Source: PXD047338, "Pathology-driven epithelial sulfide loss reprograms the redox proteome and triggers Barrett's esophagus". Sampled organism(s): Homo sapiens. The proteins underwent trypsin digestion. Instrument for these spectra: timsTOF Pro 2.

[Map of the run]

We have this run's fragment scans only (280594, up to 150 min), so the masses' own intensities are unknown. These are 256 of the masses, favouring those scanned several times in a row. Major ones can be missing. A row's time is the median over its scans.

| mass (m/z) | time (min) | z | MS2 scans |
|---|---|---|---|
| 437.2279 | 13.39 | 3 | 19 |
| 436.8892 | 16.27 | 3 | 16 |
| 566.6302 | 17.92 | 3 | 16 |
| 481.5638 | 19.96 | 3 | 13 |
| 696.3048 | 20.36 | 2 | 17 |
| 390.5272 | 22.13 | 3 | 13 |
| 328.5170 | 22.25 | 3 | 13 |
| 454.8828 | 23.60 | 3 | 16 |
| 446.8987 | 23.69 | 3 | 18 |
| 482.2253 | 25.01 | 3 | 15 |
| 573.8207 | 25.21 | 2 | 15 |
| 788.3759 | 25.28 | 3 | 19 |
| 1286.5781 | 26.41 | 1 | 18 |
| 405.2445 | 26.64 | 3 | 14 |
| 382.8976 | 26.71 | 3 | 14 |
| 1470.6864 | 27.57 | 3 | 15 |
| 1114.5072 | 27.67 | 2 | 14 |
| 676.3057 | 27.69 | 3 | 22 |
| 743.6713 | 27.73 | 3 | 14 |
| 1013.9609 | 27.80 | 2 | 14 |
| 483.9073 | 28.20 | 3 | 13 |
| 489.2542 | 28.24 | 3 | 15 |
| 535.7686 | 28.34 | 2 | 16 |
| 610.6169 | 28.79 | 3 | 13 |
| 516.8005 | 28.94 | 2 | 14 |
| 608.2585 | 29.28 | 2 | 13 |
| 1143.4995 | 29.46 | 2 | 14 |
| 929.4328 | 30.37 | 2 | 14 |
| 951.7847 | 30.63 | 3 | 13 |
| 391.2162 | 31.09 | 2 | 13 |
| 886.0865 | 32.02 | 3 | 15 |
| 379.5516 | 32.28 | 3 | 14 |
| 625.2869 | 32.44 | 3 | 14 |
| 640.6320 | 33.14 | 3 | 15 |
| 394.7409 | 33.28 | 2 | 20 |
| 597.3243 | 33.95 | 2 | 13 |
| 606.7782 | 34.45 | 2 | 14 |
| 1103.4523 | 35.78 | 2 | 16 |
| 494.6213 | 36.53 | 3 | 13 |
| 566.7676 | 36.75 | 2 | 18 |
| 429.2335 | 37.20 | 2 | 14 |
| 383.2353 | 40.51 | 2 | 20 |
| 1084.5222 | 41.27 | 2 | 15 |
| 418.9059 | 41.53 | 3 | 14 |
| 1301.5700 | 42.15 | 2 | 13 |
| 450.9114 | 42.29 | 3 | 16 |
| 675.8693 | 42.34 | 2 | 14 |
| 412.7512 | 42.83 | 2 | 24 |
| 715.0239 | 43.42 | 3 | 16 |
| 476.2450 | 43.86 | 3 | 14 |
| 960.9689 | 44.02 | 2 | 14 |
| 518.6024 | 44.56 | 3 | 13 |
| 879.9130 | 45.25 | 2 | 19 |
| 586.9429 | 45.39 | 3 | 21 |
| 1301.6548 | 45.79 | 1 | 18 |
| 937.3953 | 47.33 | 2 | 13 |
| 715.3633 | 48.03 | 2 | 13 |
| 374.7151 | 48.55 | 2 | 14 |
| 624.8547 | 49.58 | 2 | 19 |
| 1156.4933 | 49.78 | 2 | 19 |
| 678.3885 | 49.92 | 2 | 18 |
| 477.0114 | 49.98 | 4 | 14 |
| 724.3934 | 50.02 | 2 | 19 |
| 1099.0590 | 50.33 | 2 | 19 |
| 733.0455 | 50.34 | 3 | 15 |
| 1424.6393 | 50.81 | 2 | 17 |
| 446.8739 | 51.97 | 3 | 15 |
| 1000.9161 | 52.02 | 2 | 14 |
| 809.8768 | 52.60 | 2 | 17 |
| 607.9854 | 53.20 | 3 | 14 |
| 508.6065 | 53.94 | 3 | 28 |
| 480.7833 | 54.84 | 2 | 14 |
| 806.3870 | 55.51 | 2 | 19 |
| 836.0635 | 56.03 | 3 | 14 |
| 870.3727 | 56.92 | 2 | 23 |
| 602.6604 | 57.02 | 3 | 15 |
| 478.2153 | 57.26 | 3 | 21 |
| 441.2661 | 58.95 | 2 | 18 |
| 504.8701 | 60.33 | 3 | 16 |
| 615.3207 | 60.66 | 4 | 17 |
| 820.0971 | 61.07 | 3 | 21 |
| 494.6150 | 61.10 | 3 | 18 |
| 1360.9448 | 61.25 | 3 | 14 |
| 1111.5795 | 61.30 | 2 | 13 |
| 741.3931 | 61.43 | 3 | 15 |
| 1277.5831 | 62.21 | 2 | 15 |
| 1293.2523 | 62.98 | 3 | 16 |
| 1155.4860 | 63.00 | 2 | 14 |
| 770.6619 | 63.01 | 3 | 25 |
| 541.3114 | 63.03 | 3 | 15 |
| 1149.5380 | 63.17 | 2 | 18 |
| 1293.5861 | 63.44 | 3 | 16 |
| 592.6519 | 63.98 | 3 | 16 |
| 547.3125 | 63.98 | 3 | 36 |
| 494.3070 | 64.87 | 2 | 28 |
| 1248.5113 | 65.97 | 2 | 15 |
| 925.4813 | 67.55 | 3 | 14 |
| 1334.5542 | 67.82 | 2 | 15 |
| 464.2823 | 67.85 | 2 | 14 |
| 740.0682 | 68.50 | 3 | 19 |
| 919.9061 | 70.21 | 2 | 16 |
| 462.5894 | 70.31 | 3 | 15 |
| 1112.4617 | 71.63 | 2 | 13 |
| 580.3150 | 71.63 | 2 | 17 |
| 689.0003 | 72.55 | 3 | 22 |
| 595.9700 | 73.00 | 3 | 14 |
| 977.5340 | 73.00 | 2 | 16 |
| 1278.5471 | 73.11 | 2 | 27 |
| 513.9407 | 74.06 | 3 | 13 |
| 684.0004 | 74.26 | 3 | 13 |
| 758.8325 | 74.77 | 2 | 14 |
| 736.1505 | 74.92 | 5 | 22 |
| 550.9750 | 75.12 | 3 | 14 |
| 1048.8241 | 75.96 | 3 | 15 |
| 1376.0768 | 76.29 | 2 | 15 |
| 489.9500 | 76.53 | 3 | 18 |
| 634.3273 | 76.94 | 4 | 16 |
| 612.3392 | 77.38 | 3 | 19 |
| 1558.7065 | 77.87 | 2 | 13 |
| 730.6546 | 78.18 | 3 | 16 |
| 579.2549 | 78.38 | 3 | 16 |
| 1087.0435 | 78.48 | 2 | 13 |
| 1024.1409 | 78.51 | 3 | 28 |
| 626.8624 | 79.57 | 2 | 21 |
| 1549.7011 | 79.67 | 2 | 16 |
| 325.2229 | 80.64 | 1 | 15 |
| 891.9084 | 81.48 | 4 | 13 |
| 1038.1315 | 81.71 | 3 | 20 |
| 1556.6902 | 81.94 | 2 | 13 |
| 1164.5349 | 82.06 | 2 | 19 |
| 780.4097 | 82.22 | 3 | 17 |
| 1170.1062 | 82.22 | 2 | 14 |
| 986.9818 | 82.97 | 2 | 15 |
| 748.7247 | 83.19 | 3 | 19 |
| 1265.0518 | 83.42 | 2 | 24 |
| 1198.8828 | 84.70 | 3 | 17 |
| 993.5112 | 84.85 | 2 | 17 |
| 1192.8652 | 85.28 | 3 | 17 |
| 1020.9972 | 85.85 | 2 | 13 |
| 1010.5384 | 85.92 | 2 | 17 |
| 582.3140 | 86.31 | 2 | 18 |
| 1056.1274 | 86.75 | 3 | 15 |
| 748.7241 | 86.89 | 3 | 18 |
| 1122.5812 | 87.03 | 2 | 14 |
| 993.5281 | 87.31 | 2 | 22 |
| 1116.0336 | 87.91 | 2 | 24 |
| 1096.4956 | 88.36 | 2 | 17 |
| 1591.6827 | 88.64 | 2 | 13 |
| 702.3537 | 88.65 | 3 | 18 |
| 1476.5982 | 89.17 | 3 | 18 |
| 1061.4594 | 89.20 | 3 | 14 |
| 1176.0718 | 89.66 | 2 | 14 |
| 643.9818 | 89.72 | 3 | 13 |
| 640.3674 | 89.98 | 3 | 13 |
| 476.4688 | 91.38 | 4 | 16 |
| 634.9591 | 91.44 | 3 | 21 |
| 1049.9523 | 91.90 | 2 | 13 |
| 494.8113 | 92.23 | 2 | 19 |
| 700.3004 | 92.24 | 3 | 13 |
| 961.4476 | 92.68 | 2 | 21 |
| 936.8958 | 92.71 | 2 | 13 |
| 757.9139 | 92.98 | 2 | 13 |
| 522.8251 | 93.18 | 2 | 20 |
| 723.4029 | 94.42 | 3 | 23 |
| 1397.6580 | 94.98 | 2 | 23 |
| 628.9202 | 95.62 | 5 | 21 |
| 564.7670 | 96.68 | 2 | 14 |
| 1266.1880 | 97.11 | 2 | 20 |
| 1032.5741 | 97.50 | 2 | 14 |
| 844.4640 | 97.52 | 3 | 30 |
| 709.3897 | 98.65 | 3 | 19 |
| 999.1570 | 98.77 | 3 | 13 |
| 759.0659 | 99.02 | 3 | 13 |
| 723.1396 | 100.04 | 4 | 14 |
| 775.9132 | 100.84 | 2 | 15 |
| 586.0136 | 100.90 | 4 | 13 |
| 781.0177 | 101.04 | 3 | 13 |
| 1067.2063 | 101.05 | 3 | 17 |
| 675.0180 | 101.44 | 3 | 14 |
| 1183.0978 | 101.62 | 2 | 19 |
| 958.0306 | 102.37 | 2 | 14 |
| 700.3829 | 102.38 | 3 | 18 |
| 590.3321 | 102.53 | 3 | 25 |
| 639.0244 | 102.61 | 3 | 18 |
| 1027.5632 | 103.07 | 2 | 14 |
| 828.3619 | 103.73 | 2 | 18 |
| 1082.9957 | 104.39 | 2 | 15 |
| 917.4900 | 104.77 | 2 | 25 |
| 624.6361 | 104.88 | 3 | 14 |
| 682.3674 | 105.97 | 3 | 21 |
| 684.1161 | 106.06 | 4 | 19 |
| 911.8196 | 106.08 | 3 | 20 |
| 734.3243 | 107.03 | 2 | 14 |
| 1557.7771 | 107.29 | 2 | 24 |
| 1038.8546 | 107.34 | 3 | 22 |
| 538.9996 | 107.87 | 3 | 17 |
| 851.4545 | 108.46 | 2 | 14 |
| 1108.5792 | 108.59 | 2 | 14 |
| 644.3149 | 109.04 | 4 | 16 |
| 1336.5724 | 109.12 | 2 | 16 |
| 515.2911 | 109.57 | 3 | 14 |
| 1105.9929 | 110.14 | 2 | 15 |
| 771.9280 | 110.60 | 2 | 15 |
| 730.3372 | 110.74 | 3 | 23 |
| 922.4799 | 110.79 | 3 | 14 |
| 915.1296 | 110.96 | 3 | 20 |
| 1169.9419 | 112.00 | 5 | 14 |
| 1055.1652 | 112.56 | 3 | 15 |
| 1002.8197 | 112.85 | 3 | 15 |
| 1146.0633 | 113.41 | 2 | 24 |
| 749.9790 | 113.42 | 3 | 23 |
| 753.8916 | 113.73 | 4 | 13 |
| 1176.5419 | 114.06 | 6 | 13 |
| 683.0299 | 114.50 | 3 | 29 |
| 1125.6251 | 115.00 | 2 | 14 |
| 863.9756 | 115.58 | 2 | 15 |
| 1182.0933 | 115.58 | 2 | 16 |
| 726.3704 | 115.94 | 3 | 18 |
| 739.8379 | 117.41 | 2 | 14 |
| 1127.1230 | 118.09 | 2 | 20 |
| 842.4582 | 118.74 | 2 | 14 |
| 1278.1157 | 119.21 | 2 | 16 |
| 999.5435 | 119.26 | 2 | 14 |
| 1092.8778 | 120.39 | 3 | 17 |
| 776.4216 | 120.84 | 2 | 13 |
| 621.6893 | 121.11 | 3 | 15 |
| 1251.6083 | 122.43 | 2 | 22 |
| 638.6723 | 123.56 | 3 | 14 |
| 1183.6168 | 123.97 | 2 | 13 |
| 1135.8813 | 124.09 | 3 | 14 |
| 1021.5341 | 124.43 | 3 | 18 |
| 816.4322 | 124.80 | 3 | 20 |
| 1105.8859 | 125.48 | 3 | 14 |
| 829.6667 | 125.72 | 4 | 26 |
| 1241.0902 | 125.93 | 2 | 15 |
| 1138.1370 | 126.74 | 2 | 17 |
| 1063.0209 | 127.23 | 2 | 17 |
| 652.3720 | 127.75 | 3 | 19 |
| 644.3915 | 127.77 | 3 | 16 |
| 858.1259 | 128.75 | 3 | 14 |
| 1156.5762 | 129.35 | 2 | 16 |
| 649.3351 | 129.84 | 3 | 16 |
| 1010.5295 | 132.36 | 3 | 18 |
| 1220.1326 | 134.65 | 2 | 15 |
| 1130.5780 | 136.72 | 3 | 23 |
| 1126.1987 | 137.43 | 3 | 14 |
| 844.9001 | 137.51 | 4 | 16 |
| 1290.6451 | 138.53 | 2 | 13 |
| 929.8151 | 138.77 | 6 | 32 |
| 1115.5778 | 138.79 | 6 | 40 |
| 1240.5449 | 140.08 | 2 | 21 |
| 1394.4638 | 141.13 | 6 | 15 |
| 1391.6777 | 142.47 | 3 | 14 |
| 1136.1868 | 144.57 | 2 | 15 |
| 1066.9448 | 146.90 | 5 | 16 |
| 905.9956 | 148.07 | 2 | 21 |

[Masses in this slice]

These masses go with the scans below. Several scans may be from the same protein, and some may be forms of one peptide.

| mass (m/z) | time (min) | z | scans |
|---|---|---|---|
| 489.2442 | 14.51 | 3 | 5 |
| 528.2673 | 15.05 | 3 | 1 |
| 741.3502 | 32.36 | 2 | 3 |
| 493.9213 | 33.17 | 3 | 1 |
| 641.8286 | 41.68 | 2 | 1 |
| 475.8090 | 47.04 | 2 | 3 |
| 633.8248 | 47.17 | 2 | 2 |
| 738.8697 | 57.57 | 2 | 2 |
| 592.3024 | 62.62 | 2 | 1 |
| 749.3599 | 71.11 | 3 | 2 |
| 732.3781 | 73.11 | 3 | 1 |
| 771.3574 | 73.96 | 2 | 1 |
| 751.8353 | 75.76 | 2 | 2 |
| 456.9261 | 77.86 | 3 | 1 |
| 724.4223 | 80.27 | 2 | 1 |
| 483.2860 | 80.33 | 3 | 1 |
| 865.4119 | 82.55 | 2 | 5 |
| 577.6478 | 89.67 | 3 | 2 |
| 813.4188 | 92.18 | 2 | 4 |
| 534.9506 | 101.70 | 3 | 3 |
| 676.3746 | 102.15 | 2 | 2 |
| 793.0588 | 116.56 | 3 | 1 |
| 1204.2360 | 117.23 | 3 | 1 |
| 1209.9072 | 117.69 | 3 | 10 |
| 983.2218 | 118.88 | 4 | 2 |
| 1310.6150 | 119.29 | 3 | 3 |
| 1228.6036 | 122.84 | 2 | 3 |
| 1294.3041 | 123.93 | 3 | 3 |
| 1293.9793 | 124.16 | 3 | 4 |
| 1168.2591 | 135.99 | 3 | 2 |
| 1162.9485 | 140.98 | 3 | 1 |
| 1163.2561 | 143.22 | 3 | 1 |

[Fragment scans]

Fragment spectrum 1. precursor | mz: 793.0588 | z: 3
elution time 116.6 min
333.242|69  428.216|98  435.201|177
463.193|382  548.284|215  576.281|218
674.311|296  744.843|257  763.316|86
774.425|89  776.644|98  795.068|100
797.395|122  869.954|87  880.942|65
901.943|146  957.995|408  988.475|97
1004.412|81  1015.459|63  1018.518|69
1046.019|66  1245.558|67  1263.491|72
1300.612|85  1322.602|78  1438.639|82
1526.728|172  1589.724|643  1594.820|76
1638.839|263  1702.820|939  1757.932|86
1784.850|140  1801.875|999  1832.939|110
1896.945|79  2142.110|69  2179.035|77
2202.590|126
Fragment ions: {"797.395": "y6", "1300.612": "y11", "744.843": "y13^2+", "1589.724": "y14", "1702.820": "y15", "1801.875": "y16", "957.995": "y17^2+", "463.193": "b4", "576.281": "b5", "988.475": "b18^2+", "1784.850": "y16-17", "1896.945": "y17-18", "1015.459": "b19-17^2+", "435.201": "a4", "548.284": "a5"}
Plausible peptides:
1. (-17.03)-QFGFIVLTTSAGIM(+15.99)DHEEARR [good]
Source protein: Small ribosomal subunit protein uS8 (RPS15A, P62244)

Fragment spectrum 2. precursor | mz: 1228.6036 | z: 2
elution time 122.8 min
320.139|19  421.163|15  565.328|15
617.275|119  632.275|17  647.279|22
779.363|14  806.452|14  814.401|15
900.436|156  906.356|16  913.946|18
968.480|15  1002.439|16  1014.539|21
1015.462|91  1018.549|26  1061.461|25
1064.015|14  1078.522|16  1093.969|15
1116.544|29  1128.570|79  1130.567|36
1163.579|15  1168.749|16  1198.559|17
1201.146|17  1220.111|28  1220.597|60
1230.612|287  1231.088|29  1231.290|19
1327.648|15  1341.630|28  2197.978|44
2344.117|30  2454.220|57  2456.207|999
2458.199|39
Fragment ions: {"617.275": "y5", "900.436": "y8", "1015.462": "y9", "1116.544": "b10", "1163.579": "y21-17^2+", "1220.111": "parent-17^2+", "2456.207": "parent"}
Plausible peptides:
1. LNNNGFEDIVIVIDPSVPEDEK [tentative]
Source protein: Calcium-activated chloride channel regulator 4 (CLCA4, Q14CN2), if the peptide is right

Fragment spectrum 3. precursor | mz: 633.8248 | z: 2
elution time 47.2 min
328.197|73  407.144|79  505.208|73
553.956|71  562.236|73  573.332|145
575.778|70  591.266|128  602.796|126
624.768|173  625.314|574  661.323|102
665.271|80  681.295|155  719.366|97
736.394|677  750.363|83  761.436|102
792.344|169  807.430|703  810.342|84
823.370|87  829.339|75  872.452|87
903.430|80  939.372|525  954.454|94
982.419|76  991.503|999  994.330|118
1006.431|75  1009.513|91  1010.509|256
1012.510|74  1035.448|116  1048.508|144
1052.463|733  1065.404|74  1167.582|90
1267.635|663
Fragment ions: {"573.332": "y5", "736.394": "y6", "807.430": "y7", "1009.513": "y8", "1167.582": "y10", "328.197": "y3-18", "719.366": "y6-17", "575.778": "y10-17^2+", "903.430": "b8-18", "625.314": "parent-17^2+"}
Plausible peptides:
1. VGTW(+15.99)AYNLQAK [good]
Source protein: Calcium-activated chloride channel regulator 4 (CLCA4, Q14CN2)

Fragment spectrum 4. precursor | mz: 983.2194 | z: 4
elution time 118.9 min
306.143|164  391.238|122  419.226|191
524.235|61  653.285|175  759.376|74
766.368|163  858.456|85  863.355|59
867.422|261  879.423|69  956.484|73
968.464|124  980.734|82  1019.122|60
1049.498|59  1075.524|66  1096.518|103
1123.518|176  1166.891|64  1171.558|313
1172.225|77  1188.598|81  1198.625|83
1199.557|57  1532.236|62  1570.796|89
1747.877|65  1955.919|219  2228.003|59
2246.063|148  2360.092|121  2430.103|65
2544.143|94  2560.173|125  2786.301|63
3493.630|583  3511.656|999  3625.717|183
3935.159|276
Fragment ions: {"653.285": "y5", "766.368": "y6", "867.422": "y7", "968.464": "y8", "1096.518": "y9", "2246.063": "y19", "1123.518": "y19^2+", "2360.092": "y20", "2560.173": "y22", "3511.656": "y31", "306.143": "b3", "419.226": "b4", "759.376": "b7", "858.456": "b8", "1570.796": "b15", "1532.236": "b28^2+", "2228.003": "y19-18", "1171.558": "y20-18^2+", "3493.630": "y31-18"}
Plausible peptides:
1. AAYIPGWVVNGEIEANPPRPEIDEDTQTTLEDFSR [good]
Source protein: Calcium-activated chloride channel regulator 4 (CLCA4, Q14CN2)

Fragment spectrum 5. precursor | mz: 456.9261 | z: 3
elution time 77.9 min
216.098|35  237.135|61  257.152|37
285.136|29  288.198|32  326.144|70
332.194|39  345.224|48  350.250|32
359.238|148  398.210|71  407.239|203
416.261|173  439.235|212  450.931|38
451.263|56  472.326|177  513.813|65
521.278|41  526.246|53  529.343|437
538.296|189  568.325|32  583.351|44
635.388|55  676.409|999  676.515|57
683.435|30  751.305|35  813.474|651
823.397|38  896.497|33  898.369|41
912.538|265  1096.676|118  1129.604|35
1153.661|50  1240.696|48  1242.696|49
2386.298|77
Fragment ions: {"345.224": "y3", "416.261": "y4", "529.343": "y5", "676.409": "y6", "813.474": "y7", "407.239": "y7^2+", "912.538": "y8", "1096.676": "y10", "1153.661": "y11", "1240.696": "y12", "216.098": "b2", "326.144": "b4-18", "439.235": "b5-18", "538.296": "b6-18", "823.397": "b8-17", "450.931": "parent-18^3+", "451.263": "parent-17^3+", "237.135": "internal-VH", "285.136": "internal-HF", "332.194": "internal-FIA"}
Plausible peptides:
1. QSGAIVHFIALGR [firm]
Source protein: Calcium-activated chloride channel regulator 4 (CLCA4, Q14CN2)

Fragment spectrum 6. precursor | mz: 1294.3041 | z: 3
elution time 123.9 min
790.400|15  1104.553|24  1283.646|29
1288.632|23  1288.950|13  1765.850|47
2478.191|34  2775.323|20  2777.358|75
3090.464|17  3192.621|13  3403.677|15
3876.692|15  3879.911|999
Fragment ions: {"1765.850": "y16", "790.400": "b9", "1104.553": "b12", "1288.632": "b14", "3879.911": "parent"}
Plausible peptides:
1. TASGGAFVVSQVPSLPLPDQYPPSQITDLDATVHEDK selected as M+1 [tentative]
2. TASGGAFVVSQVPSLPLPDQ(+0.98)YPPSQITDLDATVHEDK [speculative]
Source protein: Calcium-activated chloride channel regulator 4 (CLCA4, Q14CN2), if the peptide is right

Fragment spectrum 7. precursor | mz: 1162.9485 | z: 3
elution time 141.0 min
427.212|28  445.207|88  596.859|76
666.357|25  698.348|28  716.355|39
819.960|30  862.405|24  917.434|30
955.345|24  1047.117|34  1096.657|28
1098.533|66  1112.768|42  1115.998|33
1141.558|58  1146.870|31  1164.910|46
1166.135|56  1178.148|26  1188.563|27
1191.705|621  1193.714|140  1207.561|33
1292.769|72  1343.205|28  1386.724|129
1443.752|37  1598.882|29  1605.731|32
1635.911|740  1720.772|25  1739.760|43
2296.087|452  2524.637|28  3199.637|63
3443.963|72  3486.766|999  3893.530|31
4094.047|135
Fragment ions: {"1191.705": "y11", "1292.769": "y12", "1635.911": "y15", "716.355": "b6", "917.434": "b8", "2296.087": "b20", "698.348": "b6-18", "1720.772": "b15-18", "1188.563": "b21-17^2+", "3486.766": "parent", "445.207": "internal-PM(+15.99)VT"}
Plausible peptides:
1. STWEVISNSEDFKNTIPM(+15.99)VTPPPPPVFSLLK [tentative]
Source protein: Calcium-activated chloride channel regulator 4 (CLCA4, Q14CN2), if the peptide is right

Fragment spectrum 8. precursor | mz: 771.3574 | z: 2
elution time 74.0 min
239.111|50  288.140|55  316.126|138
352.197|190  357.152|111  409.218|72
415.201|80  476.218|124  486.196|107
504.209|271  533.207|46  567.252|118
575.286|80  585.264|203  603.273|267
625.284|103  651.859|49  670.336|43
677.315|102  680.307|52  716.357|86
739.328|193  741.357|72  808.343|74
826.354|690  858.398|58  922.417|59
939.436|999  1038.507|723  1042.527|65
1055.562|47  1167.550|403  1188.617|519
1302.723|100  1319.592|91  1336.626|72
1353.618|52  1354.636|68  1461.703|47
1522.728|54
Fragment ions: {"625.284": "y5", "739.328": "y6", "826.354": "y7", "939.436": "y8", "1038.507": "y9", "1167.550": "y10", "1353.618": "y11", "677.315": "y11^2+", "504.209": "b4", "603.273": "b5", "716.357": "b6", "808.343": "y7-18", "922.417": "y8-17", "357.152": "b3-18", "486.196": "b4-18", "585.264": "b5-18", "316.126": "internal-WE"}
Plausible peptides:
1. STWEVISNSEDFK [firm]
Source protein: Calcium-activated chloride channel regulator 4 (CLCA4, Q14CN2)

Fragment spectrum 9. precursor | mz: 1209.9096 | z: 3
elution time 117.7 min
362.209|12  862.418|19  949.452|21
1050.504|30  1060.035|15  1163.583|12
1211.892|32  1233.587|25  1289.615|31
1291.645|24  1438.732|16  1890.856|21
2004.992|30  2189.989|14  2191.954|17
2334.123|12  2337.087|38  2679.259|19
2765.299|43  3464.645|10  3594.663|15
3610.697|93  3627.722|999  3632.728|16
Fragment ions: {"362.209": "y3", "862.418": "y8", "949.452": "y9", "1050.504": "y10", "1163.583": "y11", "1291.645": "y13", "1438.732": "y14", "2765.299": "y27", "1890.856": "b18", "2189.989": "b21", "2337.087": "b22", "1289.615": "b25^2+", "2679.259": "b26", "2004.992": "y20-17", "1060.035": "y21-17^2+", "3464.645": "b34-17", "3627.722": "parent"}
Plausible peptides:
1. ITGGSHFYVSDEAQNNGLIDAFGALTSGNTDLSQK [good]
Source protein: Calcium-activated chloride channel regulator 4 (CLCA4, Q14CN2)

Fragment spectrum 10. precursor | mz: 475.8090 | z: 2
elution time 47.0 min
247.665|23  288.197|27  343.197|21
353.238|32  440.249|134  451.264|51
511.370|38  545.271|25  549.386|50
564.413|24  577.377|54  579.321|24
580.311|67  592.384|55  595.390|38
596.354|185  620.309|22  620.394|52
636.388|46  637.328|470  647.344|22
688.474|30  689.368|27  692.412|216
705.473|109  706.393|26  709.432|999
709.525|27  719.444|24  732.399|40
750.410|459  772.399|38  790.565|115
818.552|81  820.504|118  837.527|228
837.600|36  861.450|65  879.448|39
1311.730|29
Fragment ions: {"343.197": "y3", "440.249": "y4", "596.354": "y5", "709.432": "y6", "837.527": "y7", "511.370": "b4", "705.473": "b6", "353.238": "b6^2+", "818.552": "b7", "579.321": "y5-17", "692.412": "y6-17", "820.504": "y7-17", "790.565": "a7"}
Plausible peptides:
1. LKLRPPLN [firm]
Source protein: Calcium-activated chloride channel regulator 4 (CLCA4, Q14CN2)

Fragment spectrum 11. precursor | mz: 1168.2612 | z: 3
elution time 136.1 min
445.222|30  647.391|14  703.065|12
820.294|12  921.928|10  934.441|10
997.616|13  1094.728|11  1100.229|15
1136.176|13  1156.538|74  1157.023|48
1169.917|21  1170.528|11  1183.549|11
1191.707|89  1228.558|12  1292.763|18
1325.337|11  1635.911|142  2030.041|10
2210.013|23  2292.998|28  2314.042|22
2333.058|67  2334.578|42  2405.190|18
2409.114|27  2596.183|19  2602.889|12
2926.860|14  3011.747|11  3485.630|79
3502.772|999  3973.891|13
Fragment ions: {"997.616": "y9", "1191.707": "y11", "1292.763": "y12", "1635.911": "y15", "934.441": "b16^2+", "1156.538": "b20^2+", "2409.114": "b21", "3502.772": "parent"}
Plausible peptides:
1. STW(+15.99)EVISNSEDFKNTIPM(+15.99)VTPPPPPVFSLLK [speculative]
Source protein: Calcium-activated chloride channel regulator 4 (CLCA4, Q14CN2), if the peptide is right

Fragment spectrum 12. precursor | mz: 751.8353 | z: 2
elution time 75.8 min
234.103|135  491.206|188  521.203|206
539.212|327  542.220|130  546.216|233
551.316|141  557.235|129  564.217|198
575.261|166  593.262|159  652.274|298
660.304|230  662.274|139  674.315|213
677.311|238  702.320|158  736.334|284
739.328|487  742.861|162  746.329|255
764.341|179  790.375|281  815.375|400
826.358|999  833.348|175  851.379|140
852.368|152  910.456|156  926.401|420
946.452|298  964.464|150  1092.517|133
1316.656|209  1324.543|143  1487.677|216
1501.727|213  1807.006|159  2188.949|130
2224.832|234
Fragment ions: {"539.212": "y5", "739.328": "y7", "826.358": "y8", "491.206": "b4", "677.311": "b6", "764.341": "b7", "851.379": "b8", "964.464": "b9", "521.203": "y5-18", "746.329": "b7-18", "946.452": "b9-18"}
Plausible peptides:
1. IDFDSVSSIM(+15.99)ASSQ [good]
Source protein: Eukaryotic translation initiation factor 3 subunit K (EIF3K, Q9UBQ5)

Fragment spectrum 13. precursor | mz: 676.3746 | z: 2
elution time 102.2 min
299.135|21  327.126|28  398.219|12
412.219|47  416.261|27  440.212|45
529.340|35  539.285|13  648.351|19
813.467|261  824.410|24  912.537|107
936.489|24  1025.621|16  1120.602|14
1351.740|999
Compared with scan 5, the neutral mass is about 17.02 Da lighter. Recurring here: that scan's y4, y5, y7 and y8.
Fragment ions: {"416.261": "y4", "529.340": "y5", "813.467": "y7", "912.537": "y8", "1025.621": "y9", "327.126": "b4", "440.212": "b5", "539.285": "b6", "936.489": "b9", "1120.602": "b11", "299.135": "a4", "412.219": "a5", "1351.740": "parent", "398.219": "internal-HFI"}
Plausible peptides:
1. (-17.03)-QSGAIVHFIALGR [firm]
Source protein: Calcium-activated chloride channel regulator 4 (CLCA4, Q14CN2)

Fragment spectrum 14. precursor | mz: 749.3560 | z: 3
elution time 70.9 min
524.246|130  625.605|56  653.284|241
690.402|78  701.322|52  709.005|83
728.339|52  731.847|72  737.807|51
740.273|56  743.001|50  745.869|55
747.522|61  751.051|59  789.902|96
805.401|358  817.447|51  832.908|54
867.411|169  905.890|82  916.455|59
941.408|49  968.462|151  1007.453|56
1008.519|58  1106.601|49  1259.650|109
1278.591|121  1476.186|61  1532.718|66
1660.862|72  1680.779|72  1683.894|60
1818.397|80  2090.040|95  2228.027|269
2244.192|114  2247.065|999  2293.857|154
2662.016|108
Relative to scan 4, this peptide measures about 1683.80 Da lighter. Recurring here: scan 4's y5, y7 and y8.
Fragment ions: {"524.246": "y4", "653.284": "y5", "867.411": "y7", "968.462": "y8", "690.402": "b6", "805.401": "b7", "1278.591": "b11", "916.455": "b8-18", "731.847": "b13-18^2+"}
Plausible peptides:
1. PPRPEIDEDTQTTLEDFSR [good]
Source protein: Calcium-activated chloride channel regulator 4 (CLCA4, Q14CN2)

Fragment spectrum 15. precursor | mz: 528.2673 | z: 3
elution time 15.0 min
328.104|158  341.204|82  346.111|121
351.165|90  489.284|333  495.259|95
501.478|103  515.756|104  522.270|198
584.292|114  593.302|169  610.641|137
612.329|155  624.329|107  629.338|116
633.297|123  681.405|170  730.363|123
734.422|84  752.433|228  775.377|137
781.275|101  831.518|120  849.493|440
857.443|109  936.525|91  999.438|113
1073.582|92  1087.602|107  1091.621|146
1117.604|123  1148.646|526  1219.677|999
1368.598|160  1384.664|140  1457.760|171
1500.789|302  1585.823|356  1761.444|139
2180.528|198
Fragment ions: {"681.405": "y6", "341.204": "y6^2+", "752.433": "y7", "849.493": "y8", "1091.621": "y10", "1148.646": "y11", "1219.677": "y12", "346.111": "b3-18", "999.438": "b10-17", "522.270": "parent-18^3+"}
Plausible peptides:
1. ESM(+15.99)AGNKPANAVLHK [good]
Source protein: Chromodomain-helicase-DNA-binding protein 4 (CHD4, Q14839)

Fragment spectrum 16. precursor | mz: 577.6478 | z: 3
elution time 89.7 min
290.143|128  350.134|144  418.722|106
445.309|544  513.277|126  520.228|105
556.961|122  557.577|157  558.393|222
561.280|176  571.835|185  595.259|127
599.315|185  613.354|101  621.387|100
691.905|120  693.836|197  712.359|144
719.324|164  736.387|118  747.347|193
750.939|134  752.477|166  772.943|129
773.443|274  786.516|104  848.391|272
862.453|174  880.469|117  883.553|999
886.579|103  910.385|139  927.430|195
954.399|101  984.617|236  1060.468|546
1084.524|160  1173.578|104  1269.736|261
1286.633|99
Fragment ions: {"445.309": "y4", "558.393": "y5", "786.516": "y7", "883.553": "y8", "984.617": "y9", "772.943": "y13^2+", "350.134": "b3", "747.347": "b6", "848.391": "b7", "1060.468": "b9", "1173.578": "b10", "1286.633": "b11", "927.430": "b8-18", "561.280": "internal-YIHF"}
Plausible peptides:
1. GEYIHFTPDLLLGKK [firm]
Source protein: Calcium-activated chloride channel regulator 4 (CLCA4, Q14CN2)

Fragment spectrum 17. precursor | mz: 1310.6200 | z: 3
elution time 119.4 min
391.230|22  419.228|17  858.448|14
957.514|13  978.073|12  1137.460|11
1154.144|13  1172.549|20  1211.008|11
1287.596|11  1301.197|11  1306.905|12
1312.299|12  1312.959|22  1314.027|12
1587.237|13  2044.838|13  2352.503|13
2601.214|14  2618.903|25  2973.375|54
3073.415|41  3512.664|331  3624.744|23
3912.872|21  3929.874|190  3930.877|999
Fragment ions: {"2973.375": "y26", "3624.744": "y32", "419.228": "b4", "858.448": "b8", "957.514": "b9", "391.230": "a4", "3929.874": "parent"}
Plausible peptides:
1. AAYIPGWVVNGEIEANPPRPEIDEDTQTTLEDFSR [tentative]
Source protein: Calcium-activated chloride channel regulator 4 (CLCA4, Q14CN2), if the peptide is right

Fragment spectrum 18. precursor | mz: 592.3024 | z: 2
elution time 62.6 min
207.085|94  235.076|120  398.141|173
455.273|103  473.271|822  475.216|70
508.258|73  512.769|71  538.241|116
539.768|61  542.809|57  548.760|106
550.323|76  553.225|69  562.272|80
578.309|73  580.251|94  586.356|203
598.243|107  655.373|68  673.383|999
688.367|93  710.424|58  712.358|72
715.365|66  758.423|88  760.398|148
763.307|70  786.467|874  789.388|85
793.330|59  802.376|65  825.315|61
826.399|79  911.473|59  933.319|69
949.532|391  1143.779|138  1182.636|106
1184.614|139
Fragment ions: {"473.271": "y5", "586.356": "y6", "673.383": "y7", "786.467": "y8", "949.532": "y9", "235.076": "b2", "398.141": "b3", "598.243": "b5", "655.373": "y7-18", "580.251": "b5-18"}
Plausible peptides:
1. M(+31.99)AYLSIPGTAK [good]
Source protein: Calcium-activated chloride channel regulator 4 (CLCA4, Q14CN2)

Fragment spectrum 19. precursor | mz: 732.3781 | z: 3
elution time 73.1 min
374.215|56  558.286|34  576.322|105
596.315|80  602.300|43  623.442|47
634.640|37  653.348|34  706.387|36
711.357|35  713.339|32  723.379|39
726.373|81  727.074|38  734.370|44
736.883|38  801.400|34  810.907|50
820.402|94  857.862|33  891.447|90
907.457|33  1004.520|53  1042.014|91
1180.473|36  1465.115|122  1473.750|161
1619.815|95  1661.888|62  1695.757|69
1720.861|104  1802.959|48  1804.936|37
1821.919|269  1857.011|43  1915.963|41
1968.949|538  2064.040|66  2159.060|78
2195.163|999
Fragment ions: {"820.402": "y7", "891.447": "y8", "1004.520": "y9", "736.883": "y13^2+", "1720.861": "y15", "1821.919": "y16", "1968.949": "y17", "374.215": "b3", "723.379": "b6", "596.315": "b10^2+", "1619.815": "b14", "2064.040": "y18-18", "558.286": "b5-18", "1473.750": "b13-17", "801.400": "b14-18^2+", "726.373": "parent-18^3+"}
Plausible peptides:
1. ILM(+15.99)TTFPNKELADESQTLK [good]
Source protein: NSFL1 cofactor p47 (NSFL1C, Q9UNZ2)

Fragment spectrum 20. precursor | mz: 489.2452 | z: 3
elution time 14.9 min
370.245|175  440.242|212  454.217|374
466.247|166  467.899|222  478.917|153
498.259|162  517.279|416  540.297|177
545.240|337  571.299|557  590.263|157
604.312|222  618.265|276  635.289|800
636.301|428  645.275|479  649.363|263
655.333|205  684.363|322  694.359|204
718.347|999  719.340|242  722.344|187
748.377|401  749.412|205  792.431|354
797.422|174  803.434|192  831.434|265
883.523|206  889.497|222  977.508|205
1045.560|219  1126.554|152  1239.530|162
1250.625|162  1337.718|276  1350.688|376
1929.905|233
Fragment ions: {"635.289": "y5", "748.377": "y6", "370.245": "b3", "517.279": "b4", "604.312": "b5", "718.347": "b6", "831.434": "b7", "618.265": "y5-17"}
Plausible peptides:
1. KIQM(+15.99)SNLM(+15.99)NQAR [good]
Source protein: V-type proton ATPase subunit E 1 (ATP6V1E1, P36543)

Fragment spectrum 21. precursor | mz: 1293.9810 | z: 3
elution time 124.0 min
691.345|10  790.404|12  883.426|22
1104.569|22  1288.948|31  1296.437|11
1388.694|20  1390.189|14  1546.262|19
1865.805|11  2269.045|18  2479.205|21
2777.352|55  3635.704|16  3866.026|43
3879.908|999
Fragment ions: {"883.426": "y16^2+", "2269.045": "y20", "2479.205": "y22", "1388.694": "y25^2+", "691.345": "b8", "790.404": "b9", "1104.569": "b12", "3879.908": "parent"}
Plausible peptides:
1. TASGGAFVVSQVPSLPLPDQYPPSQITDLDATVHEDK [tentative]
Source protein: Calcium-activated chloride channel regulator 4 (CLCA4, Q14CN2), if the peptide is right

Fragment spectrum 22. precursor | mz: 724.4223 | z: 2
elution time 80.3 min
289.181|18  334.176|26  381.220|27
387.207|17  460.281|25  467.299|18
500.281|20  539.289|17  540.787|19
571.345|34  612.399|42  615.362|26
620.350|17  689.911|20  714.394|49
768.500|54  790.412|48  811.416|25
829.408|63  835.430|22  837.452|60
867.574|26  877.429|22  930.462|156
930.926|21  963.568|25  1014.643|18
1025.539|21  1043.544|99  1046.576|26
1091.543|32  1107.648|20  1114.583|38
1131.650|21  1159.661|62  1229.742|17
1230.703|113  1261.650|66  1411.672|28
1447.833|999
Fragment ions: {"612.399": "y6", "768.500": "y7", "867.574": "y8", "1014.643": "y9", "1229.742": "y11", "615.362": "y11^2+", "1046.576": "b9", "1159.661": "b10", "1230.703": "b11", "1447.833": "parent"}
Plausible peptides:
1. AFSQFVRPLIAAK [firm]
Source protein: Chromodomain-helicase-DNA-binding protein 4 (CHD4, Q14839)

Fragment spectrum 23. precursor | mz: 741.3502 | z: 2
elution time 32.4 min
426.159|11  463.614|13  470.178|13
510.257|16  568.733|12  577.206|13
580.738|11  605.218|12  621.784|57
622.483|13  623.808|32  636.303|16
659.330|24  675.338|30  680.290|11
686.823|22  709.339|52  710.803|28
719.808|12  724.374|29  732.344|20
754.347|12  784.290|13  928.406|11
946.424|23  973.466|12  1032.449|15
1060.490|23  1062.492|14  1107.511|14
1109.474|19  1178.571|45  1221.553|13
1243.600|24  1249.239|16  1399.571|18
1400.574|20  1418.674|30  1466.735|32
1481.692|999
Fragment ions: {"973.466": "y8", "621.784": "y11^2+", "1221.553": "b11", "1178.571": "y11-64", "680.290": "b7-17", "732.344": "parent-18^2+", "1481.692": "parent"}
Plausible peptides:
1. (-17.03)-QKPGDSTM(+15.99)TYLNK [good]
Source protein: Grainyhead-like protein 1 homolog (GRHL1, Q9NZI5)

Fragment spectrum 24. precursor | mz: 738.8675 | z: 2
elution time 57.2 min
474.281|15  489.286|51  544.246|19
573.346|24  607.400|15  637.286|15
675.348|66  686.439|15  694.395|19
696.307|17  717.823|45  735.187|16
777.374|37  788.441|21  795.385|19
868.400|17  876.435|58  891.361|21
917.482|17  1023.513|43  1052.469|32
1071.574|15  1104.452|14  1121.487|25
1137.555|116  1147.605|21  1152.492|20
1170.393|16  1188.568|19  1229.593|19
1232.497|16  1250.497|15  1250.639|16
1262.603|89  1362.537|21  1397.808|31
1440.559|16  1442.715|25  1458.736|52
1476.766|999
Fragment ions: {"489.286": "y3", "675.348": "y5", "788.441": "y6", "917.482": "y7", "1262.603": "y10"}
Plausible peptides:
1. TLTDEELADWKR [good]
Source protein: Signal transducer and activator of transcription 3 (STAT3, P40763)
Likely co-fragmented peptide: GVAINFVTEEDKR/2 at m/z 739.38, with y6 777.374, y7 876.435, y8 1023.513, y9 1137.555, y10 1250.639

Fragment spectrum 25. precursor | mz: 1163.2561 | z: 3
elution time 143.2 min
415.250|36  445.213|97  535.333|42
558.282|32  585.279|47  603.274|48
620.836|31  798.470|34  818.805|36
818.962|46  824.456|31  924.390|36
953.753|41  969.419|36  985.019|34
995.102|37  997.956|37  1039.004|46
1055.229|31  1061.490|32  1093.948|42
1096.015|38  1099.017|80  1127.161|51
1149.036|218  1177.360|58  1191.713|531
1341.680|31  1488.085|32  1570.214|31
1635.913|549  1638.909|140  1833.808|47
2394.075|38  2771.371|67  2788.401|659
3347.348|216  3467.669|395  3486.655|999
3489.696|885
Fragment ions: {"1191.713": "y11", "1635.913": "y15", "603.274": "b5", "1149.036": "b20^2+", "2394.075": "b21", "445.213": "internal-PM(+15.99)VT"}
Plausible peptides:
1. STWEVISNSEDFKN(+0.98)TIPM(+15.99)VTPPPPPVFSLLK [speculative]
2. STWEVISN(+0.98)SEDFKNTIPM(+15.99)VTPPPPPVFSLLK [speculative]
Source protein: Calcium-activated chloride channel regulator 4 (CLCA4, Q14CN2), if the peptide is right

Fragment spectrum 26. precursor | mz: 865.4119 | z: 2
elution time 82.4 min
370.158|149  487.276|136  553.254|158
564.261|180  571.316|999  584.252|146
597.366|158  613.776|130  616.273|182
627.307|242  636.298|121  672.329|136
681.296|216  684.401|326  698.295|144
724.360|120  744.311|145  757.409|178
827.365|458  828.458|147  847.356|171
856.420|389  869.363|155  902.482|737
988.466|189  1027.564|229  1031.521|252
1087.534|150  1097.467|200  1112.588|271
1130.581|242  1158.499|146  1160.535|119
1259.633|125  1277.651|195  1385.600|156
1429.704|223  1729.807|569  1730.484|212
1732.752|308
Fragment ions: {"370.158": "y3", "597.366": "b5", "988.466": "b8", "1087.534": "b9", "724.360": "y7-18", "1429.704": "b13-18", "856.420": "parent-18^2+"}
Plausible peptides:
1. IIEQIEDM(+15.99)VTTASTY [good]
Source protein: Calcium-activated chloride channel regulator 4 (CLCA4, Q14CN2)

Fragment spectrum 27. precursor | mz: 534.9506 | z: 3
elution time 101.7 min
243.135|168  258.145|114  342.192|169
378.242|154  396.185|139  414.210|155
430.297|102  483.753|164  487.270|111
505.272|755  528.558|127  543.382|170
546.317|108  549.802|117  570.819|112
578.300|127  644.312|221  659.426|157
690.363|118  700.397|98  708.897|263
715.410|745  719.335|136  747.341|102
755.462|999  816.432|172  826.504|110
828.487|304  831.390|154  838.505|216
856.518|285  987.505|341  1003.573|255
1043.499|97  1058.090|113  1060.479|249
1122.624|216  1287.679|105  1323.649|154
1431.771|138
Relative to scan 16, the neutral mass is about 128.09 Da lighter. The peaks in common include that scan's b6 and b9. Shifted by that mass, divided by the ion's charge: scan 16's y5 to 430.297 (y4 here), y8 to 755.462 (y7 here), y9 to 856.518 (y8 here), y13^2+ to 708.897 (y12^2+ here).
Fragment ions: {"430.297": "y4", "543.382": "y5", "755.462": "y7", "378.242": "y7^2+", "856.518": "y8", "1003.573": "y9", "570.819": "y10^2+", "708.897": "y12^2+", "747.341": "b6", "1060.479": "b9", "838.505": "y8-18", "1122.624": "y10-18", "700.397": "y12-17^2+", "414.210": "internal-YIH"}
Plausible peptides:
1. GEYIHFTPDLLLGK [firm]
Source protein: Calcium-activated chloride channel regulator 4 (CLCA4, Q14CN2)

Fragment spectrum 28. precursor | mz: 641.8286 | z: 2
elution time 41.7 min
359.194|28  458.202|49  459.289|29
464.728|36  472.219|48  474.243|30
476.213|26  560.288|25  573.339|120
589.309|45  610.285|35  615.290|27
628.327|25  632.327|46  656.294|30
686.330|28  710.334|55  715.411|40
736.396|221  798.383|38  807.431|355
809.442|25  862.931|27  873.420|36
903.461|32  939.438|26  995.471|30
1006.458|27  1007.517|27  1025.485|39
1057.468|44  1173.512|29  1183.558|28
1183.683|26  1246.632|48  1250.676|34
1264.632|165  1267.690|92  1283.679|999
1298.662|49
Relative to scan 3, the neutral mass is about 16.01 Da heavier. Recurring here: scan 3's y5, y6 and y7.
Fragment ions: {"459.289": "y4", "573.339": "y5", "736.396": "y6", "807.431": "y7", "1025.485": "y8", "1183.558": "y10", "476.213": "b4", "458.202": "b4-18"}
Plausible peptides:
1. VGTW(+31.99)AYNLQAK [good]
Source protein: Calcium-activated chloride channel regulator 4 (CLCA4, Q14CN2)

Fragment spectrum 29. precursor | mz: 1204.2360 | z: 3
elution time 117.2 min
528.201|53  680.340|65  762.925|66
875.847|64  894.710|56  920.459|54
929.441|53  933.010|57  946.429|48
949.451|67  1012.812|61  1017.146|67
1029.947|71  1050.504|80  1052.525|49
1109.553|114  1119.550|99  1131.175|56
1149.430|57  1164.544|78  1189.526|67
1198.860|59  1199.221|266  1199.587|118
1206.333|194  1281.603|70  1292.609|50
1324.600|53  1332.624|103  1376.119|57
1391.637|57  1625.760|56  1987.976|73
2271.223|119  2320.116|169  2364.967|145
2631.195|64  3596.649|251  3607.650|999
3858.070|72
Fragment ions: {"949.451": "y9", "1050.504": "y10", "1281.603": "y25^2+", "1164.544": "b11", "1987.976": "y20-17", "2631.195": "y26-18"}
Plausible peptides:
1. ITGGSHFYVSDEAQNN(-17.03)GLIDAFGALTSGNTDLSQK [speculative]
2. ITGGSHFYVSDEAQN(-17.03)NGLIDAFGALTSGNTDLSQK [speculative]
Source protein: Calcium-activated chloride channel regulator 4 (CLCA4, Q14CN2), if the peptide is right

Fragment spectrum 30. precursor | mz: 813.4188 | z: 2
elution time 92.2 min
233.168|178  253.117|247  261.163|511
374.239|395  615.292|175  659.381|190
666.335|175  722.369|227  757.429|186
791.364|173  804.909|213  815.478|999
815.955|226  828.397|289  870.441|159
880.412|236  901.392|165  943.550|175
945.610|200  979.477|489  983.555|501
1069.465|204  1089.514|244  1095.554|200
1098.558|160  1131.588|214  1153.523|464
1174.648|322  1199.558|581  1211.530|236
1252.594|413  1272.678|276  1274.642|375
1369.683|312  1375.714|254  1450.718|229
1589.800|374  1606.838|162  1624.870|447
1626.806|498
Fragment ions: {"253.117": "y2", "1153.523": "y11", "1252.594": "y12", "261.163": "b2", "374.239": "b3", "659.381": "b6", "815.478": "b7", "983.555": "b9", "1272.678": "b12", "722.369": "b14-17^2+", "233.168": "a2", "804.909": "parent-17^2+"}
Plausible peptides:
1. LFIVDARPAM(+15.99)AATSF [firm]
Source protein: NSFL1 cofactor p47 (NSFL1C, Q9UNZ2)

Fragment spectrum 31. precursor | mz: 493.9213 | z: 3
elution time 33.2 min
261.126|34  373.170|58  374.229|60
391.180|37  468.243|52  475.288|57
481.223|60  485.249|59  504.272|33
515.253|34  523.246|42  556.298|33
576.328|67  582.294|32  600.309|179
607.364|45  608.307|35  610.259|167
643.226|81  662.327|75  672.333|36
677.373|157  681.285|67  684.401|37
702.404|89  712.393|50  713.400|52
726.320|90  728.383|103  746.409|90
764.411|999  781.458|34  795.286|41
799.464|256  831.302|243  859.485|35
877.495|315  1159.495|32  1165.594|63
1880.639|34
Fragment ions: {"702.404": "y6", "799.464": "y7", "481.223": "b4", "610.259": "b5", "681.285": "b6", "684.401": "y6-18", "781.458": "y7-18"}
Plausible peptides:
1. THNQEAPSLQNIK [good]
Source protein: Calcium-activated chloride channel regulator 4 (CLCA4, Q14CN2)

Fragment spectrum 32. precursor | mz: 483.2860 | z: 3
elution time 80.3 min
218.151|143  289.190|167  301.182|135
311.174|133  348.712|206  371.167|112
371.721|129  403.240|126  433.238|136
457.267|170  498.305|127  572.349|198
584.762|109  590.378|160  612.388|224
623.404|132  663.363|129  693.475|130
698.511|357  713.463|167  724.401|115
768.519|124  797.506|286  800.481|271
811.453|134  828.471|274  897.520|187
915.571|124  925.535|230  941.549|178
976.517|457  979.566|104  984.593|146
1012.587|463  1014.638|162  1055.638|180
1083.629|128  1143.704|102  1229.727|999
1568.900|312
Fragment ions: {"218.151": "y2", "289.190": "y3", "768.519": "y7", "1014.638": "y9", "1229.727": "y11"}
Plausible peptides:
1. AFSQFVRPLIAAK [good]
Source protein: Chromodomain-helicase-DNA-binding protein 4 (CHD4, Q14839)

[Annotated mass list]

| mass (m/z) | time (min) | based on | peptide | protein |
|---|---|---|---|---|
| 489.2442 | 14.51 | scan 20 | KIQM(+15.99)SNLM(+15.99)NQAR | ATP6V1E1 |
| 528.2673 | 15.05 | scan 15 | ESM(+15.99)AGNKPANAVLHK | CHD4 |
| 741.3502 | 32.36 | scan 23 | (-17.03)-QKPGDSTM(+15.99)TYLNK | GRHL1 |
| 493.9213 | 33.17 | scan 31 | THNQEAPSLQNIK | CLCA4 |
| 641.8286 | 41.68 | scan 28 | VGTW(+31.99)AYNLQAK | CLCA4 |
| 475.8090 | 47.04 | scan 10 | LKLRPPLN | CLCA4 |
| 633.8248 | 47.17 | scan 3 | VGTW(+15.99)AYNLQAK | CLCA4 |
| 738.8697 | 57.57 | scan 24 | TLTDEELADWKR | STAT3 |
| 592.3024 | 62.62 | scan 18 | M(+31.99)AYLSIPGTAK | CLCA4 |
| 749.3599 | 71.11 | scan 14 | PPRPEIDEDTQTTLEDFSR | CLCA4 |
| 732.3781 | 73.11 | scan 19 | ILM(+15.99)TTFPNKELADESQTLK | NSFL1C |
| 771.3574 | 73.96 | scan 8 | STWEVISNSEDFK | CLCA4 |
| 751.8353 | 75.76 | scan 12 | IDFDSVSSIM(+15.99)ASSQ | EIF3K |
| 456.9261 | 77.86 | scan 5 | QSGAIVHFIALGR | CLCA4 |
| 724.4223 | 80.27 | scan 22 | AFSQFVRPLIAAK | CHD4 |
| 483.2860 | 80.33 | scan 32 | AFSQFVRPLIAAK | CHD4 |
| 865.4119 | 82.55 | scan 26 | IIEQIEDM(+15.99)VTTASTY | CLCA4 |
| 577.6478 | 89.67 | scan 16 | GEYIHFTPDLLLGKK | CLCA4 |
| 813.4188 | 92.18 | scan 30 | LFIVDARPAM(+15.99)AATSF | NSFL1C |
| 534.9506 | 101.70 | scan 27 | GEYIHFTPDLLLGK | CLCA4 |
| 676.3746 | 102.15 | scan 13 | (-17.03)-QSGAIVHFIALGR | CLCA4 |
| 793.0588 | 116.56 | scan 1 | (-17.03)-QFGFIVLTTSAGIM(+15.99)DHEEARR | RPS15A |
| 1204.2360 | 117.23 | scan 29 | ITGGSHFYVSDEAQNN(-17.03)GLIDAFGALTSGNTDLSQK (only a guess) | CLCA4, if the peptide is right |
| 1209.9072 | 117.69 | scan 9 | ITGGSHFYVSDEAQNNGLIDAFGALTSGNTDLSQK | CLCA4 |
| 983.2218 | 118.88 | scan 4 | AAYIPGWVVNGEIEANPPRPEIDEDTQTTLEDFSR | CLCA4 |
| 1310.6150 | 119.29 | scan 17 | AAYIPGWVVNGEIEANPPRPEIDEDTQTTLEDFSR (uncertain) | CLCA4, if the peptide is right |
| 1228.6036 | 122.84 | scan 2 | LNNNGFEDIVIVIDPSVPEDEK (uncertain) | CLCA4, if the peptide is right |
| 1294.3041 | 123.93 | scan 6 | TASGGAFVVSQVPSLPLPDQYPPSQITDLDATVHEDK selected as M+1 (only a guess) | CLCA4, if the peptide is right |
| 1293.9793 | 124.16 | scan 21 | TASGGAFVVSQVPSLPLPDQYPPSQITDLDATVHEDK (uncertain) | CLCA4, if the peptide is right |
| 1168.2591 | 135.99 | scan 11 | STW(+15.99)EVISNSEDFKNTIPM(+15.99)VTPPPPPVFSLLK (only a guess) | CLCA4, if the peptide is right |
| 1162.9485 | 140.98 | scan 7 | STWEVISNSEDFKNTIPM(+15.99)VTPPPPPVFSLLK (uncertain) | CLCA4, if the peptide is right |
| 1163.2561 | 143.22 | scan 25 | STWEVISNSEDFKN(+0.98)TIPM(+15.99)VTPPPPPVFSLLK (only a guess) | CLCA4, if the peptide is right |

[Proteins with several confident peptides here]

- Scans 3, 4, 5, 8, 9, 10, 13, 14, 16, 18, 26, 27, 28 and 31: 12 peptides of Calcium-activated chloride channel regulator 4 (CLCA4, Q14CN2). These scans cover residues 48-62, 128-142, 254-266, 271-283, 428-440, 452-486, 551-572, 689-696 and 698-732 of its 919 residues. Scans 2, 6, 7, 11, 17, 21, 25 and 29 may belong here too.
- Scans 15, 22 and 32: 2 peptides of Chromodomain-helicase-DNA-binding protein 4 (CHD4, Q14839). These scans cover residues 180-192 and 1838-1852 of its 1912 residues.
- Scans 19 and 30: 2 peptides of NSFL1 cofactor p47 (NSFL1C, Q9UNZ2). These scans cover residues 323-356 of its 370 residues.